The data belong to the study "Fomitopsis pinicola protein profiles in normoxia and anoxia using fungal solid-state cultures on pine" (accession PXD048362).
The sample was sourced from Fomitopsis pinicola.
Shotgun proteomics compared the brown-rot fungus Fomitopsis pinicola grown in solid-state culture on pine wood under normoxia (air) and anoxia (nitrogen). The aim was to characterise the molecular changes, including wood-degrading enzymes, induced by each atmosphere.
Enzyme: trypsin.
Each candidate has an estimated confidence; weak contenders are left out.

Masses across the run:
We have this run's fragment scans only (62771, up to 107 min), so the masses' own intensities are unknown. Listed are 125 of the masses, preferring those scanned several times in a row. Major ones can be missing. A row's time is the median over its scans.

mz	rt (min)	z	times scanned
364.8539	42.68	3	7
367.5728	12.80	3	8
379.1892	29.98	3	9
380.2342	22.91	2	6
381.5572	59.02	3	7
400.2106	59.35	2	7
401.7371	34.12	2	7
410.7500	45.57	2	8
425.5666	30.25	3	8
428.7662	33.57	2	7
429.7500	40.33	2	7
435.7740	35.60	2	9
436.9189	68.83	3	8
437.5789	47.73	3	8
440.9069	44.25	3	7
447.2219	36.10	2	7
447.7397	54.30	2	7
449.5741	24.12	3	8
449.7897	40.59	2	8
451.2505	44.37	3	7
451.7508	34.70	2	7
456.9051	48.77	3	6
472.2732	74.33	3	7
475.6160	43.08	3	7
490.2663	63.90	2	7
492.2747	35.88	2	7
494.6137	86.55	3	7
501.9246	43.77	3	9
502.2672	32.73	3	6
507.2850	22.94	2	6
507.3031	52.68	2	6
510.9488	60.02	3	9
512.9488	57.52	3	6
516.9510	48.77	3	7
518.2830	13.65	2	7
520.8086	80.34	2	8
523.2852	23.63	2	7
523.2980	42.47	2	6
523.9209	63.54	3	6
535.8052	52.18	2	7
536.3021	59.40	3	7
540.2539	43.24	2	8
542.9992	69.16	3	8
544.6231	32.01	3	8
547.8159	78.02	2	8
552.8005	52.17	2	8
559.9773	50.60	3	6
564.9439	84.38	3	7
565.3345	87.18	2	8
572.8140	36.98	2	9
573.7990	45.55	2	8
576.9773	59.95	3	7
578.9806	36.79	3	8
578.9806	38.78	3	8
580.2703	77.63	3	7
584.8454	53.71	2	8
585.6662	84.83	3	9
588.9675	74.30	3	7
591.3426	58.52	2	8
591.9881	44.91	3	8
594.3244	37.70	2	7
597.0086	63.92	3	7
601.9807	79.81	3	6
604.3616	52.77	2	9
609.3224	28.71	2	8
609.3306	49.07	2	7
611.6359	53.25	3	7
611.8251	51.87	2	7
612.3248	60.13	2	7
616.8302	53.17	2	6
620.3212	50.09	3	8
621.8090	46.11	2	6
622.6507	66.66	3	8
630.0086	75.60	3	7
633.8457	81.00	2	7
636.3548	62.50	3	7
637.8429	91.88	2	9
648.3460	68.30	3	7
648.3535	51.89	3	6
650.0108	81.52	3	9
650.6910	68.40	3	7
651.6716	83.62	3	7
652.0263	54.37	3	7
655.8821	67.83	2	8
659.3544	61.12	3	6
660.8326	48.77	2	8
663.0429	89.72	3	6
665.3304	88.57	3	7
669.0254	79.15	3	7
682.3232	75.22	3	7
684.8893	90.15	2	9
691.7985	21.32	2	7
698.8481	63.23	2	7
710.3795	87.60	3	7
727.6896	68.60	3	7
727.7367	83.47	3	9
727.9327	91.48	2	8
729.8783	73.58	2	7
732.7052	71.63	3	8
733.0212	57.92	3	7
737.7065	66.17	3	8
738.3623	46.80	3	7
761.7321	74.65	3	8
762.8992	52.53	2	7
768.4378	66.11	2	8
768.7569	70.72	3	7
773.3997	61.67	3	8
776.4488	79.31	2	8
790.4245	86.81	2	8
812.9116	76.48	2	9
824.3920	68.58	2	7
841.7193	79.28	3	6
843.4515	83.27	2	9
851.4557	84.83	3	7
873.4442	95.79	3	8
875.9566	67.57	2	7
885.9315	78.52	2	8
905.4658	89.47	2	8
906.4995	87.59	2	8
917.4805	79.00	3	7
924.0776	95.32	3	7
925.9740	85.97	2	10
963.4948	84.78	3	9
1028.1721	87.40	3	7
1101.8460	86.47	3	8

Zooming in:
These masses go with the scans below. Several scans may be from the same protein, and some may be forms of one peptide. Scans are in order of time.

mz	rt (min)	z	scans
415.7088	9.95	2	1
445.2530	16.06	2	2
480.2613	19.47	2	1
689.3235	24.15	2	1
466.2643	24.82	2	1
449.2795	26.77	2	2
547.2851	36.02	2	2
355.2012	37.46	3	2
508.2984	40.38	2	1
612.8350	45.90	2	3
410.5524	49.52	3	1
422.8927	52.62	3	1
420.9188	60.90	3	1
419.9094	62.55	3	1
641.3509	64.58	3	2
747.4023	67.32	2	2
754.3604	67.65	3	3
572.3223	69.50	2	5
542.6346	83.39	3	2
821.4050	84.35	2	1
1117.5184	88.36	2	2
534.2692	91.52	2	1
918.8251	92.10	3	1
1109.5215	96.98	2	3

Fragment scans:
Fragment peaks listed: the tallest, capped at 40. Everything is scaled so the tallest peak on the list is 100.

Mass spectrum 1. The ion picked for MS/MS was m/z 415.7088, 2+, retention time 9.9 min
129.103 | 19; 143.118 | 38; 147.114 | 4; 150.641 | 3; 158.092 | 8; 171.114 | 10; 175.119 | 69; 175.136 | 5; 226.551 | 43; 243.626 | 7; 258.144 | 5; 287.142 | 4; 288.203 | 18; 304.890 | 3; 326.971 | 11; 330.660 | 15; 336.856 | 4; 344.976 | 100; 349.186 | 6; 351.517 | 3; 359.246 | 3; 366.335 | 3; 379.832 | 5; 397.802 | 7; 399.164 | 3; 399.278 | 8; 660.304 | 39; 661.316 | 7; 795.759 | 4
Interpreted peaks:
175.119  y1 +R
349.186  y3 +SS
243.626  y4++ +H
287.142  y5++ +S
660.304  y6 +S
330.660  y6++
171.114  b2 +AV
258.144  b3 +S
158.092  y1-NH3
143.118  a2
399.164  SSHS internal
Plausible peptides:
1. AVSSHSSR, good

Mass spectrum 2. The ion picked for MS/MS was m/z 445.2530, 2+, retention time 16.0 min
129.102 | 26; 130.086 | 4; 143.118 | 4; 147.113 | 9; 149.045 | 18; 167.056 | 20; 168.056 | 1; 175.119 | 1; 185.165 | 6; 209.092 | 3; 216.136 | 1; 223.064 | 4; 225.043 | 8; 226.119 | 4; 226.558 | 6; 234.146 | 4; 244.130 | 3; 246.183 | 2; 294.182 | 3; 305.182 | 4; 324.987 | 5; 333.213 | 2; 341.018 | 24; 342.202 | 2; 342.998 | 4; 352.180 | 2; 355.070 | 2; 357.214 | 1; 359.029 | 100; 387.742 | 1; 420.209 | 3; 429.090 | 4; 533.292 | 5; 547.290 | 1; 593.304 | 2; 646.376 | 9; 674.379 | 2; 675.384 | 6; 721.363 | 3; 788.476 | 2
Interpreted peaks:
147.113  y1 +K
234.146  y2 +S
305.182  y3 +A
420.209  y4 +D
533.292  y5 +L
646.376  y6 +L
387.742  y7++ +K
244.130  b2 +DK
357.214  b3 +L
129.102  y1-H2O
130.086  y1-NH3
226.119  b2-H2O
216.136  a2
Plausible peptides:
1. DKLLDASK, firm

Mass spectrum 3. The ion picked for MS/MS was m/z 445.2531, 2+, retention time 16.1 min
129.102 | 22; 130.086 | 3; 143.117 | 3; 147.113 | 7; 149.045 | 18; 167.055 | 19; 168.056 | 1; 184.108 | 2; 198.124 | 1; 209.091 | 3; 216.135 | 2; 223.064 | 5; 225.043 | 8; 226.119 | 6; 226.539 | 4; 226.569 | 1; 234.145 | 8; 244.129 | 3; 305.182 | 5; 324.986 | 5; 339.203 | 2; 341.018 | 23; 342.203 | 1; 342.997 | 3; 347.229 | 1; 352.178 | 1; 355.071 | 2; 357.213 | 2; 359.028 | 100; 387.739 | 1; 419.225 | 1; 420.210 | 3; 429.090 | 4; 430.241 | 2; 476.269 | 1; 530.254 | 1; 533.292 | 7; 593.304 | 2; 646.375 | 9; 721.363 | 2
Same precursor as scan 2 and at about the same time. Recurring here: scan 2's b3, y1, y2, y3, y4, y5, y6 and y7++.
Interpreted peaks:
147.113  y1 +K
234.145  y2 +S
305.182  y3 +A
420.210  y4 +D
533.292  y5 +L
646.375  y6 +L
387.739  y7++ +K
244.129  b2 +DK
357.213  b3 +L
129.102  y1-H2O
130.086  y1-NH3
226.119  b2-H2O
339.203  b3-H2O
216.135  a2
Plausible peptides:
1. DKLLDASK, firm

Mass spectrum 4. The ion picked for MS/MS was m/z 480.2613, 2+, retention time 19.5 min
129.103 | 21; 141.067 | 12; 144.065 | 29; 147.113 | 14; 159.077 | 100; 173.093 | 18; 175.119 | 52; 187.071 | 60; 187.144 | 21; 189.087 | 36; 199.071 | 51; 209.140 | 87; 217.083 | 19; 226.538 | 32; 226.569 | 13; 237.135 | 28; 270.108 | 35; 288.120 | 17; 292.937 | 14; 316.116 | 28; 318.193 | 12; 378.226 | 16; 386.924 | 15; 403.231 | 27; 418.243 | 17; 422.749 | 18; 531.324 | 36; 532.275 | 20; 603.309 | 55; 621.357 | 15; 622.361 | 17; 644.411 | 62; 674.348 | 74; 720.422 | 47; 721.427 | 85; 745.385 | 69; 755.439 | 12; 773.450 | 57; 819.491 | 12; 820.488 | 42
Interpreted peaks:
147.113  y1 +K
418.243  y3 +RD
531.324  y4 +L
644.411  y5 +L
773.450  y6 +E
422.749  y7++ +A
187.071  b2 +DA
316.116  b3 +E
129.103  y1-H2O
755.439  y6-H2O
378.226  y6-H2O++
159.077  a2
288.120  a3
Plausible peptides:
1. DAELLRDK, good
Another precursor seems to contribute: DTAAAEIDR (2+, m/z 481.23): y1 175.119, b2 217.083, y3 403.231, y4 532.275, y5 603.309, y6 674.348, y7 745.385

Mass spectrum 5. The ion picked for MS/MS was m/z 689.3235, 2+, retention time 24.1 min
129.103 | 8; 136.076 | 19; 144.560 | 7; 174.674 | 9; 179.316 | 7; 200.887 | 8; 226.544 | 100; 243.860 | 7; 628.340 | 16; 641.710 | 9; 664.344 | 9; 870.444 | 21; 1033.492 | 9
Interpreted peaks:
628.340  y5
870.444  y8 +GGQ
1033.492  y9 +Y
136.076  imm(Y)
Plausible peptides:
1. TDQYGGQPLENR, good

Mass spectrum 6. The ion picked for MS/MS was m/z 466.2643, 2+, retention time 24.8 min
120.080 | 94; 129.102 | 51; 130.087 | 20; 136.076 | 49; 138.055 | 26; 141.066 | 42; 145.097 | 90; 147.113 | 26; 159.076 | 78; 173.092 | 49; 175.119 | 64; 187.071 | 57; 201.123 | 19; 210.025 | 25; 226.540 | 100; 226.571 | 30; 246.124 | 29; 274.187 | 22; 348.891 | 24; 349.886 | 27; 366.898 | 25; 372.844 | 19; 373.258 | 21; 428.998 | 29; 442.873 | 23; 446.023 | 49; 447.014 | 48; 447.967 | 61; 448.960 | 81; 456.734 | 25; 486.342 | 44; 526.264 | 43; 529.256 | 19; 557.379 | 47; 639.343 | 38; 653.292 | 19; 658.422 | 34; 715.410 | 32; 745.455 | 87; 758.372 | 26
Interpreted peaks:
175.119  y1 +R
274.187  y2 +V
373.258  y3 +V
486.342  y4 +L
557.379  y5 +A
658.422  y6 +T
745.455  y7 +S
187.071  b2 +GE
159.076  a2
Plausible peptides:
1. GESTALVVR, firm

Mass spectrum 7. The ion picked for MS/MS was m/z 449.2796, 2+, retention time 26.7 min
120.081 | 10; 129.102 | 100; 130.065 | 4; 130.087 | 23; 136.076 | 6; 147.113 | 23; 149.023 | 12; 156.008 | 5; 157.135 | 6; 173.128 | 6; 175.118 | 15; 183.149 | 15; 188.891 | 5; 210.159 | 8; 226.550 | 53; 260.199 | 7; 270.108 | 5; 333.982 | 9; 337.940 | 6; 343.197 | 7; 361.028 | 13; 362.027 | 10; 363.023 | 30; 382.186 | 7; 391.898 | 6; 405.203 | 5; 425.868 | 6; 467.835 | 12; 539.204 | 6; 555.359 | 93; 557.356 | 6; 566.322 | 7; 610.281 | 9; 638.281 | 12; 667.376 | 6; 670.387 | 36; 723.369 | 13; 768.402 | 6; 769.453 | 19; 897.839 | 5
Interpreted peaks:
175.118  y1 +R
555.359  y5
670.387  y6 +D
769.453  y7 +V
343.197  b3 +KVD
210.159  b2-H2O
Plausible peptides:
1. KVDPLGLR, firm

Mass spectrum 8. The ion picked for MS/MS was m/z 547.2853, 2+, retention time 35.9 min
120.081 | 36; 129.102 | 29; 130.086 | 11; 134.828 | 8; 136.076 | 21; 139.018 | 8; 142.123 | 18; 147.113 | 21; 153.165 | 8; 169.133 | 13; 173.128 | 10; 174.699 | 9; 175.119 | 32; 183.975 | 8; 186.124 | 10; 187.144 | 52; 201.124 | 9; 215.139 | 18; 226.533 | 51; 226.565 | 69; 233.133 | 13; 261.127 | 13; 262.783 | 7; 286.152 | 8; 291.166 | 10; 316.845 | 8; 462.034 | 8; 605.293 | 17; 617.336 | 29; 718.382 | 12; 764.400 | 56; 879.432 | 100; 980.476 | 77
Interpreted peaks:
175.119  y1 +R
617.336  y5
764.400  y6 +F
879.432  y7 +D
980.476  y8 +T
215.139  b2 +IT
286.152  y2-NH3
187.144  a2
120.081  imm(F)
Plausible peptides:
1. ITDFSNIQR, firm

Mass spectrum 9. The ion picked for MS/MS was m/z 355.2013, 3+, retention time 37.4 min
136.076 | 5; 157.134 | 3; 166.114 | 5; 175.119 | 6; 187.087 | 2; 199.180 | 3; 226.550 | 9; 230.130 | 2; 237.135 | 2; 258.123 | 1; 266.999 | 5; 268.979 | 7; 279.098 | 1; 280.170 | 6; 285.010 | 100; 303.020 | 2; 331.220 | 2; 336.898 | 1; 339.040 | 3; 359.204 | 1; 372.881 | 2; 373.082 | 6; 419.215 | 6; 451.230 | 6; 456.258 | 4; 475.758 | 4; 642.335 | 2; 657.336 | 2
Interpreted peaks:
175.119  y1 +R
331.220  y2 +R
166.114  y2++
280.170  y4++ +LD
419.215  y6++ +YD
475.758  y7++ +L
657.336  y5-NH3
199.180  a2
136.076  imm(Y)
Plausible peptides:
1. LLYDLDRR, firm

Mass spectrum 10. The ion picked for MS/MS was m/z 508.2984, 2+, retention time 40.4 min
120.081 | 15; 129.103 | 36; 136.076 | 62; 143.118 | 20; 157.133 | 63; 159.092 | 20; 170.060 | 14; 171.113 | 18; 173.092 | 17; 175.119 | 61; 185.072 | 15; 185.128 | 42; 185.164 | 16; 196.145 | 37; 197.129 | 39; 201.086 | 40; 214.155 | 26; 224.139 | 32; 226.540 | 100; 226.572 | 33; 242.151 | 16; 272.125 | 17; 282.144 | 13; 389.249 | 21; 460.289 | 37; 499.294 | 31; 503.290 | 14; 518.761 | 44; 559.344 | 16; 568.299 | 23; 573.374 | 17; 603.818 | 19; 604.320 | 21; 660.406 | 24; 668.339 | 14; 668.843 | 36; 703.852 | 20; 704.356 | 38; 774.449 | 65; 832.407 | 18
Interpreted peaks:
175.119  y1 +R
389.249  y3 +TL
460.289  y4 +A
573.374  y5 +L
660.406  y6 +S
774.449  y7 +N
242.151  b2 +QL
224.139  b2-H2O
214.155  a2
499.294  precursor-H2O++
Plausible peptides:
1. QLNSLATLR, firm

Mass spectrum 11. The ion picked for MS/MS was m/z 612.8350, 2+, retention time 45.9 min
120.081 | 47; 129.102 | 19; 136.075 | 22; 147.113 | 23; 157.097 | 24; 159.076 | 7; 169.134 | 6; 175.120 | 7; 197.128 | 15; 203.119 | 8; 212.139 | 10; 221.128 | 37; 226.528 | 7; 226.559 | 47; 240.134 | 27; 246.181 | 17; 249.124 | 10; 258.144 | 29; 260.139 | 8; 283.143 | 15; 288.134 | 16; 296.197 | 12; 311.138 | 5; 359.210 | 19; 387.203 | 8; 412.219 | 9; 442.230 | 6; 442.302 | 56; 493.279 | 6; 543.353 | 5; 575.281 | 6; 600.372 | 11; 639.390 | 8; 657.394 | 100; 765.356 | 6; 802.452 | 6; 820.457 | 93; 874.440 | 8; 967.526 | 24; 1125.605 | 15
Interpreted peaks:
147.113  y1 +K
246.181  y2 +V
442.302  y4 +PV
543.353  y5 +T
600.372  y6 +G
657.394  y7 +G
820.457  y8 +Y
967.526  y9 +F
157.097  b2 +VG
258.144  b3 +T
639.390  y7-H2O
802.452  y8-H2O
240.134  b3-H2O
387.203  b4-H2O
765.356  b8-H2O
129.102  a2
159.076  GT internal
169.134  PV-CO internal
197.128  PV internal
221.128  TF-CO internal
249.124  TF internal
283.143  FY-CO internal
296.197  PVV internal
311.138  FY internal
120.081  imm(F)
136.075  imm(Y)
Plausible peptides:
1. VGTFYGGTPVVK, firm

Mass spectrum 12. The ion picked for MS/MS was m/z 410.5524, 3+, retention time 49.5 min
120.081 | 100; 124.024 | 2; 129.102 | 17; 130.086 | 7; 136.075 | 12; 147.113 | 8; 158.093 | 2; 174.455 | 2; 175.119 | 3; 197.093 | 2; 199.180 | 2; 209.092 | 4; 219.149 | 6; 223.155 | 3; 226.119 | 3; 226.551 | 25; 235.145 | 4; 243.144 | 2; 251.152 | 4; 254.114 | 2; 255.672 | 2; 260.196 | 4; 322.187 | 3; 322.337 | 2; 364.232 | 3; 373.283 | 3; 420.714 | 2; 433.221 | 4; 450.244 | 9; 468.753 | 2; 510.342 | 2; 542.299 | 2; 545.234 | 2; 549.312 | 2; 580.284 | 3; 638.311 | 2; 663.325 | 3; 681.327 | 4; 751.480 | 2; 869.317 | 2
Interpreted peaks:
175.119  y1 +R
322.187  y2 +F
450.244  y3 +Q
549.312  y4 +V
433.221  b3 +FRE
580.284  b4 +F
681.327  b5 +T
158.093  y1-NH3
663.325  b5-H2O
120.081  imm(F)
Plausible peptides:
1. FREFTVQFR, firm

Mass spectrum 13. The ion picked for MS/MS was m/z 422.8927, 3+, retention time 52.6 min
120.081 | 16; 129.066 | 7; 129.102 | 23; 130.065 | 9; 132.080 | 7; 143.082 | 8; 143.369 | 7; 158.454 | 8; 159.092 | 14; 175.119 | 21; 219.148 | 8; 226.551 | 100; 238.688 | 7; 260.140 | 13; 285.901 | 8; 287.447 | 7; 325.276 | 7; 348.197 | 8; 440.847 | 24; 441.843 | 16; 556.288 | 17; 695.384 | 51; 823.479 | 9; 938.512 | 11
Interpreted peaks:
175.119  y1 +R
695.384  y5
348.197  y5++
823.479  y6 +K
938.512  y7 +D
143.082  b2 +AA
120.081  imm(F)
159.092  imm(W)
Plausible peptides:
1. AAWDKPLFYR, firm

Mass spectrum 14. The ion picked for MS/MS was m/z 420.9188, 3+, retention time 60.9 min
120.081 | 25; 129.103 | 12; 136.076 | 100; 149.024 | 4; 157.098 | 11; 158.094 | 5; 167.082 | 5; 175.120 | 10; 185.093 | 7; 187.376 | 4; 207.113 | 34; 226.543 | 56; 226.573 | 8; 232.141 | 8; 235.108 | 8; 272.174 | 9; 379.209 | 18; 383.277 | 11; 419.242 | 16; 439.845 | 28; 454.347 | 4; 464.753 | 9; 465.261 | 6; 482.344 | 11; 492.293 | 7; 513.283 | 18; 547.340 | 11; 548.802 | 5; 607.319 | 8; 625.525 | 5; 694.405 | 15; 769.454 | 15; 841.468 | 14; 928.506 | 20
Interpreted peaks:
175.120  y1 +R
232.141  y2 +G
379.209  y3 +F
492.293  y4 +I
607.319  y5 +D
383.277  b3 +RIL
482.344  b4 +V
769.454  b7 +ATD
158.094  y1-NH3
454.347  a4
120.081  imm(F)
Plausible peptides:
1. RILVATDIFGR, firm
Another precursor seems to contribute: YAPSFFKFPR (3+, m/z 420.56): b2 235.108, y2 272.174, y3 419.242, y5 694.405, y6 841.468, y7 928.506

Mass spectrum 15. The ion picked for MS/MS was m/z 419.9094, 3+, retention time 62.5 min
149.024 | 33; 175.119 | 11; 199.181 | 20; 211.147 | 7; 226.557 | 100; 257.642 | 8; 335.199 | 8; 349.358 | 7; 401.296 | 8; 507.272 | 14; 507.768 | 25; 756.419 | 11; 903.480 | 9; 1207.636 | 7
Interpreted peaks:
175.119  y1 +R
335.199  y5++
756.419  y6 +S
903.480  y7 +F
507.272  y8-H2O++
507.768  y8-NH3++
199.181  a2
Plausible peptides:
1. LIQFSHMLLR, good

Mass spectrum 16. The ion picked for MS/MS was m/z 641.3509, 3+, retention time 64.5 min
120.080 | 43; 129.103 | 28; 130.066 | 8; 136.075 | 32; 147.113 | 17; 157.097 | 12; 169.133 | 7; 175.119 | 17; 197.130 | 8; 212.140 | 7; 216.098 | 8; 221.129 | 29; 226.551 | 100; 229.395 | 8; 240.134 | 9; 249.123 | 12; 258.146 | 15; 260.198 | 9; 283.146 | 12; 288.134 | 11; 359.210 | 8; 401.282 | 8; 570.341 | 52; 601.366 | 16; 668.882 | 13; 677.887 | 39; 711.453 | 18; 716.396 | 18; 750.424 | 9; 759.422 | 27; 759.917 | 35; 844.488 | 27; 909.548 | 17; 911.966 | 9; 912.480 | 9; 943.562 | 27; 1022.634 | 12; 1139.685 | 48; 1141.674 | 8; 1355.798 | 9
Compared with scan 11, this peptide measures about 697.38 Da heavier. The peaks in common include that scan's b2 and b3. Moved by the same mass: scan 11's y1 to 844.488 (y7 here), y2 to 943.562 (y8 here), y4 to 1139.685 (y10 here).
Interpreted peaks:
175.119  y1 +R
401.282  y3 +LL
601.366  y5 +AE
716.396  y6 +D
844.488  y7 +K
943.562  y8 +V
1139.685  y10 +PV
570.341  y10++
677.887  y13++ +GGT
759.422  y14++ +Y
157.097  b2 +VG
258.146  b3 +T
668.882  y13-H2O++
750.424  y14-H2O++
240.134  b3-H2O
129.103  a2
169.133  PV-CO internal
197.130  PV internal
216.098  GGT internal
221.129  TF-CO internal
249.123  TF internal
120.080  imm(F)
136.075  imm(Y)
Plausible peptides:
1. VGTFYGGTPVVKDAELLR, firm

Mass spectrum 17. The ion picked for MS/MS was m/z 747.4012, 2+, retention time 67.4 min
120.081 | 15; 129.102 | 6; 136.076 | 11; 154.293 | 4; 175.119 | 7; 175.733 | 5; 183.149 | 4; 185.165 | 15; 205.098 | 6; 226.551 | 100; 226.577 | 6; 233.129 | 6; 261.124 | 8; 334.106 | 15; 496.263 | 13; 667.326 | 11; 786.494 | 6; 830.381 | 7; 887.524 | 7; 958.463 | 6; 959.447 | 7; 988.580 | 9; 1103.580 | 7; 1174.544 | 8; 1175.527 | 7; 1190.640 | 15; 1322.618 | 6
Interpreted peaks:
175.119  y1 +R
988.580  y9
1190.640  y11 +SD
205.098  b2 +FG
120.081  imm(F)
Plausible peptides:
1. FGVSDTTQSLLVAR, good

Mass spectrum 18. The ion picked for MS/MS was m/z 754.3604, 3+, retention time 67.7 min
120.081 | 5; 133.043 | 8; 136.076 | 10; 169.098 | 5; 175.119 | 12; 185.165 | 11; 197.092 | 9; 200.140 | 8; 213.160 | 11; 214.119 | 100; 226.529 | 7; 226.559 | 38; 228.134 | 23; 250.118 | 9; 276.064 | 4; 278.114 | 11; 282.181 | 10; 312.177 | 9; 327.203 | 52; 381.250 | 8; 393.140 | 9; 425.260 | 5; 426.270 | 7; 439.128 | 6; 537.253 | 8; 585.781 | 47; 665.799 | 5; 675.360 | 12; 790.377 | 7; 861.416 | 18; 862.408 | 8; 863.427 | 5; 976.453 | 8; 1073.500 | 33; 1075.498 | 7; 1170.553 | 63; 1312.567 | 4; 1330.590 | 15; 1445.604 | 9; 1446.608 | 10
Interpreted peaks:
175.119  y1 +R
312.177  y2 +H
425.260  y3 +L
675.360  y5 +SY
790.377  y6 +D
861.416  y7 +A
976.453  y8 +D
1073.500  y9 +P
537.253  y9++
1170.553  y10 +P
585.781  y10++
1330.590  y11 +C(+57.02)
665.799  y11++
1445.604  y12 +D
214.119  b2 +VN
327.203  b3 +I
426.270  b4 +V
1312.567  y11-H2O
197.092  b2-NH3
185.165  IV-CO internal
200.140  NI-CO internal
213.160  IV internal
228.134  NI internal
250.118  NY-CO internal
276.064  DC(+57.02) internal
278.114  NY internal
393.140  NYD internal
439.128  YDC(+57.02) internal
133.043  imm(C(cam))
136.076  imm(Y)
1446.608  y12 iso1
Plausible peptides:
1. VNIVINYDC(+57.02)PPDADSYLHR, firm

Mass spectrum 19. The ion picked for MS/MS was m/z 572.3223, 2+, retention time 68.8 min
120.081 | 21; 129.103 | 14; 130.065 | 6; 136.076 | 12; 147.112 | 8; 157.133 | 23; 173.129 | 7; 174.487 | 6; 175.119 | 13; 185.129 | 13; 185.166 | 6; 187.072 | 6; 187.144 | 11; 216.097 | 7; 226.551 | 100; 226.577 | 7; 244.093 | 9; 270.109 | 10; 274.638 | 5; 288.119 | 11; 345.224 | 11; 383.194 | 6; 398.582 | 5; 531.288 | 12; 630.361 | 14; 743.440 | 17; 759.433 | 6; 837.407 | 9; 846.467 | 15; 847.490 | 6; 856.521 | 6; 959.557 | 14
Interpreted peaks:
175.119  y1 +R
345.224  y3 +GL
531.288  y5 +AD
630.361  y6 +V
743.440  y7 +L
856.521  y8 +L
187.072  b2 +DA
288.119  b3 +T
270.109  b3-H2O
383.194  b4-H2O
244.093  ADG internal
Plausible peptides:
1. DATLLVADGLR, firm

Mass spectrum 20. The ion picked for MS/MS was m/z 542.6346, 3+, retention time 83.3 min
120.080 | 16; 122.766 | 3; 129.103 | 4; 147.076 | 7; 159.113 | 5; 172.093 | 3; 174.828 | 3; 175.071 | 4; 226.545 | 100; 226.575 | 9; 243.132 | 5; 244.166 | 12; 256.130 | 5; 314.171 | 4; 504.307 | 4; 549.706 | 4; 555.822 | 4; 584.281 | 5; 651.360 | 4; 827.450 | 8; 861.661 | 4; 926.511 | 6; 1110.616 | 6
Interpreted peaks:
244.166  y2 +PK
827.450  y7
926.511  y8 +V
1110.616  y10 +AI
555.822  y10++
175.071  b2 +SS
129.103  y1-H2O
256.130  b3-H2O
147.076  a2
314.171  LEA internal
120.080  imm(F)
Plausible peptides:
1. SSVLEAIVGHEFLPK, good

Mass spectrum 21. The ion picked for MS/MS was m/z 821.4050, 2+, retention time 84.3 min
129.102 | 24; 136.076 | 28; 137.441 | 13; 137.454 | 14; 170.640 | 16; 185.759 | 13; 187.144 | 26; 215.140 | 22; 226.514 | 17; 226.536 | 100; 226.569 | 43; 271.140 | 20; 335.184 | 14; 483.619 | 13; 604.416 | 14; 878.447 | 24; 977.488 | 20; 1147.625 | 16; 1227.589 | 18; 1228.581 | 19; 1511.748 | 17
Interpreted peaks:
977.488  y9
1227.589  y11 +SY
215.140  b2 +IT
129.102  y1-H2O
187.144  a2
136.076  imm(Y)
1228.581  y11 iso1
Plausible peptides:
1. ITAESYVAETMDALK, tentative

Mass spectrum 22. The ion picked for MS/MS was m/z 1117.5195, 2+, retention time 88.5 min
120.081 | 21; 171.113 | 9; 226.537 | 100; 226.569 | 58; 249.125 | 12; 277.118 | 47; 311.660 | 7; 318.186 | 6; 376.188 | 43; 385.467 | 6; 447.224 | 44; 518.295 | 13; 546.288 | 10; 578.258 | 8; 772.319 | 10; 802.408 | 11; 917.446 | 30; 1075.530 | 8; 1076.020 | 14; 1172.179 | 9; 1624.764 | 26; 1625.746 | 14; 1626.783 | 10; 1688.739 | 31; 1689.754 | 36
Interpreted peaks:
772.319  y7
1688.739  y15
277.118  b2 +FE
376.188  b3 +V
447.224  b4 +A
546.288  b5 +V
249.125  a2
518.295  a5
578.258  PDHID internal
120.081  imm(F)
1689.754  y15 iso1
Plausible peptides:
1. FEVAVPELPDHIDPASYM(+15.99)TS, good

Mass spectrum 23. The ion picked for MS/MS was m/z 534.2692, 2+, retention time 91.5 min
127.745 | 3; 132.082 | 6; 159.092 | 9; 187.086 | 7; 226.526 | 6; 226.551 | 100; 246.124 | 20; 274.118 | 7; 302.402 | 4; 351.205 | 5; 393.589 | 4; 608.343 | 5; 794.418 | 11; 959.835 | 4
Interpreted peaks:
351.205  y3 +FGK
608.343  y6 +GSL
794.418  y7 +W
274.118  b2 +SW
246.124  a2
159.092  imm(W)
Plausible peptides:
1. SWWGSLFGK, good

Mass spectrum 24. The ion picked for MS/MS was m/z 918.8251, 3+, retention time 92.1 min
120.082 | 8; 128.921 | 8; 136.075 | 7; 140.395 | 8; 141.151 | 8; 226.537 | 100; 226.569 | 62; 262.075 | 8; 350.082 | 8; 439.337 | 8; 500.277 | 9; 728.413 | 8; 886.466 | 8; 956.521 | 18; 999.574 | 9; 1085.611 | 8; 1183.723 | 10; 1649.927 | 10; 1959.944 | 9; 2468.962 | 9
Interpreted peaks:
728.413  y7
956.521  y9 +DL
886.466  b7
999.574  b8 +I
500.277  b8++
136.075  imm(Y)
Plausible peptides:
1. YIREPNIILAVC(+57.02)AADVDLANSPALR, tentative

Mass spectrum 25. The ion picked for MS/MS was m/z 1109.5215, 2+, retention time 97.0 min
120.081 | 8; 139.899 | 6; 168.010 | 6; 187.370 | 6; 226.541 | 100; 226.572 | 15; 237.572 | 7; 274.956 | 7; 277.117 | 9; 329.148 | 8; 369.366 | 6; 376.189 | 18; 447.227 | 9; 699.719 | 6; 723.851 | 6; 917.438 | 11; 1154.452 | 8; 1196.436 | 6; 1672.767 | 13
Against scan 22, the neutral mass is about 16.00 Da lighter. Shared peaks include that scan's b2, b3 and b4. Moved by the same mass: that scan's y15 to 1672.767.
Interpreted peaks:
1672.767  y15
277.117  b2 +FE
376.189  b3 +V
447.227  b4 +A
120.081  imm(F)
Plausible peptides:
1. FEVAVPELPDHIDPASYMTS, tentative

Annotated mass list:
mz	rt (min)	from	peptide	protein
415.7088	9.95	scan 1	AVSSHSSR	Ferredoxin reductase-like C-terminal NADP-linked domain-containing protein (S8EHN2)
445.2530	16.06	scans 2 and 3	DKLLDASK	ATP-dependent RNA helicase SUB2 (S8E4A4)
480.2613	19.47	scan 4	DAELLRDK	ATP-dependent RNA helicase SUB2 (S8E4A4)
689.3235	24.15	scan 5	TDQYGGQPLENR	NADH:flavin oxidoreductase/NADH oxidase N-terminal domain-containing protein (S8E936)
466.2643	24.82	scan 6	GESTALVVR	dynamin GTPase (S8FT84)
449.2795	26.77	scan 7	KVDPLGLR	dynamin GTPase (S8FT84)
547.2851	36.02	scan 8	ITDFSNIQR	dynamin GTPase (S8FT84)
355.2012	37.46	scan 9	LLYDLDRR	dynamin GTPase (S8FT84)
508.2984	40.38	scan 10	QLNSLATLR	dynamin GTPase (S8FT84)
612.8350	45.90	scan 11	VGTFYGGTPVVK	ATP-dependent RNA helicase SUB2 (S8E4A4)
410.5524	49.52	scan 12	FREFTVQFR	dynamin GTPase (S8FT84)
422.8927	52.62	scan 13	AAWDKPLFYR	NADH:flavin oxidoreductase/NADH oxidase N-terminal domain-containing protein (S8E936)
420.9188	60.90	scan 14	RILVATDIFGR	ATP-dependent RNA helicase SUB2 (S8E4A4)
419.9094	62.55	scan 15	LIQFSHMLLR	dynamin GTPase (S8FT84)
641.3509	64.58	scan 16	VGTFYGGTPVVKDAELLR	ATP-dependent RNA helicase SUB2 (S8E4A4)
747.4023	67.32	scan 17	FGVSDTTQSLLVAR	EKC/KEOPS complex subunit CGI121 (S8EZG9)
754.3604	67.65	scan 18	VNIVINYDC(+57.02)PPDADSYLHR	ATP-dependent RNA helicase SUB2 (S8E4A4)
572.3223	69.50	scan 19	DATLLVADGLR	dynamin GTPase (S8FT84)
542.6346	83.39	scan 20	SSVLEAIVGHEFLPK	dynamin GTPase (S8FT84)
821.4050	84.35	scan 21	ITAESYVAETMDALK (uncertain)	dynamin GTPase (S8FT84), if the peptide is right
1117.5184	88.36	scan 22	FEVAVPELPDHIDPASYM(+15.99)TS	ATP-dependent RNA helicase SUB2 (S8E4A4)
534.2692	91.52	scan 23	SWWGSLFGK	Ferredoxin reductase-like C-terminal NADP-linked domain-containing protein (S8EHN2)
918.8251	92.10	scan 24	YIREPNIILAVC(+57.02)AADVDLANSPALR (uncertain)	dynamin GTPase (S8FT84), if the peptide is right
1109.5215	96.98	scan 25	FEVAVPELPDHIDPASYMTS (uncertain)	ATP-dependent RNA helicase SUB2 (S8E4A4), if the peptide is right

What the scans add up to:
- Scans 1 and 23: 2 peptides of Ferredoxin reductase-like C-terminal NADP-linked domain-containing protein (FOMPIDRAFT_98422, S8EHN2, Fomitopsis schrenkii). These scans cover residues 313-329 of its 382 residues.
- Scans 2, 3, 4, 11, 14, 16, 18 and 22: 7 peptides of ATP-dependent RNA helicase SUB2 (FOMPIDRAFT_160980, S8E4A4, Fomitopsis schrenkii). These scans cover residues 157-176, 196-203, 353-363, 370-388 and 421-440 of its 440 residues. Scan 25 may belong here too.
- Scans 5 and 13: 2 peptides of NADH:flavin oxidoreductase/NADH oxidase N-terminal domain-containing protein (FOMPIDRAFT_1120271, S8E936, Fomitopsis schrenkii). These scans cover residues 239-250 and 263-272 of its 421 residues.
- Scans 6, 7, 8, 9, 10, 12, 15, 19 and 20: 9 peptides of dynamin GTPase (FOMPIDRAFT_1023297, S8FT84, Fomitopsis schrenkii). These scans cover residues 256-270, 305-313, 404-411, 456-464, 551-559, 629-639, 661-670, 857-864 and 895-903 of its 922 residues. Scans 21 and 24 may belong here too.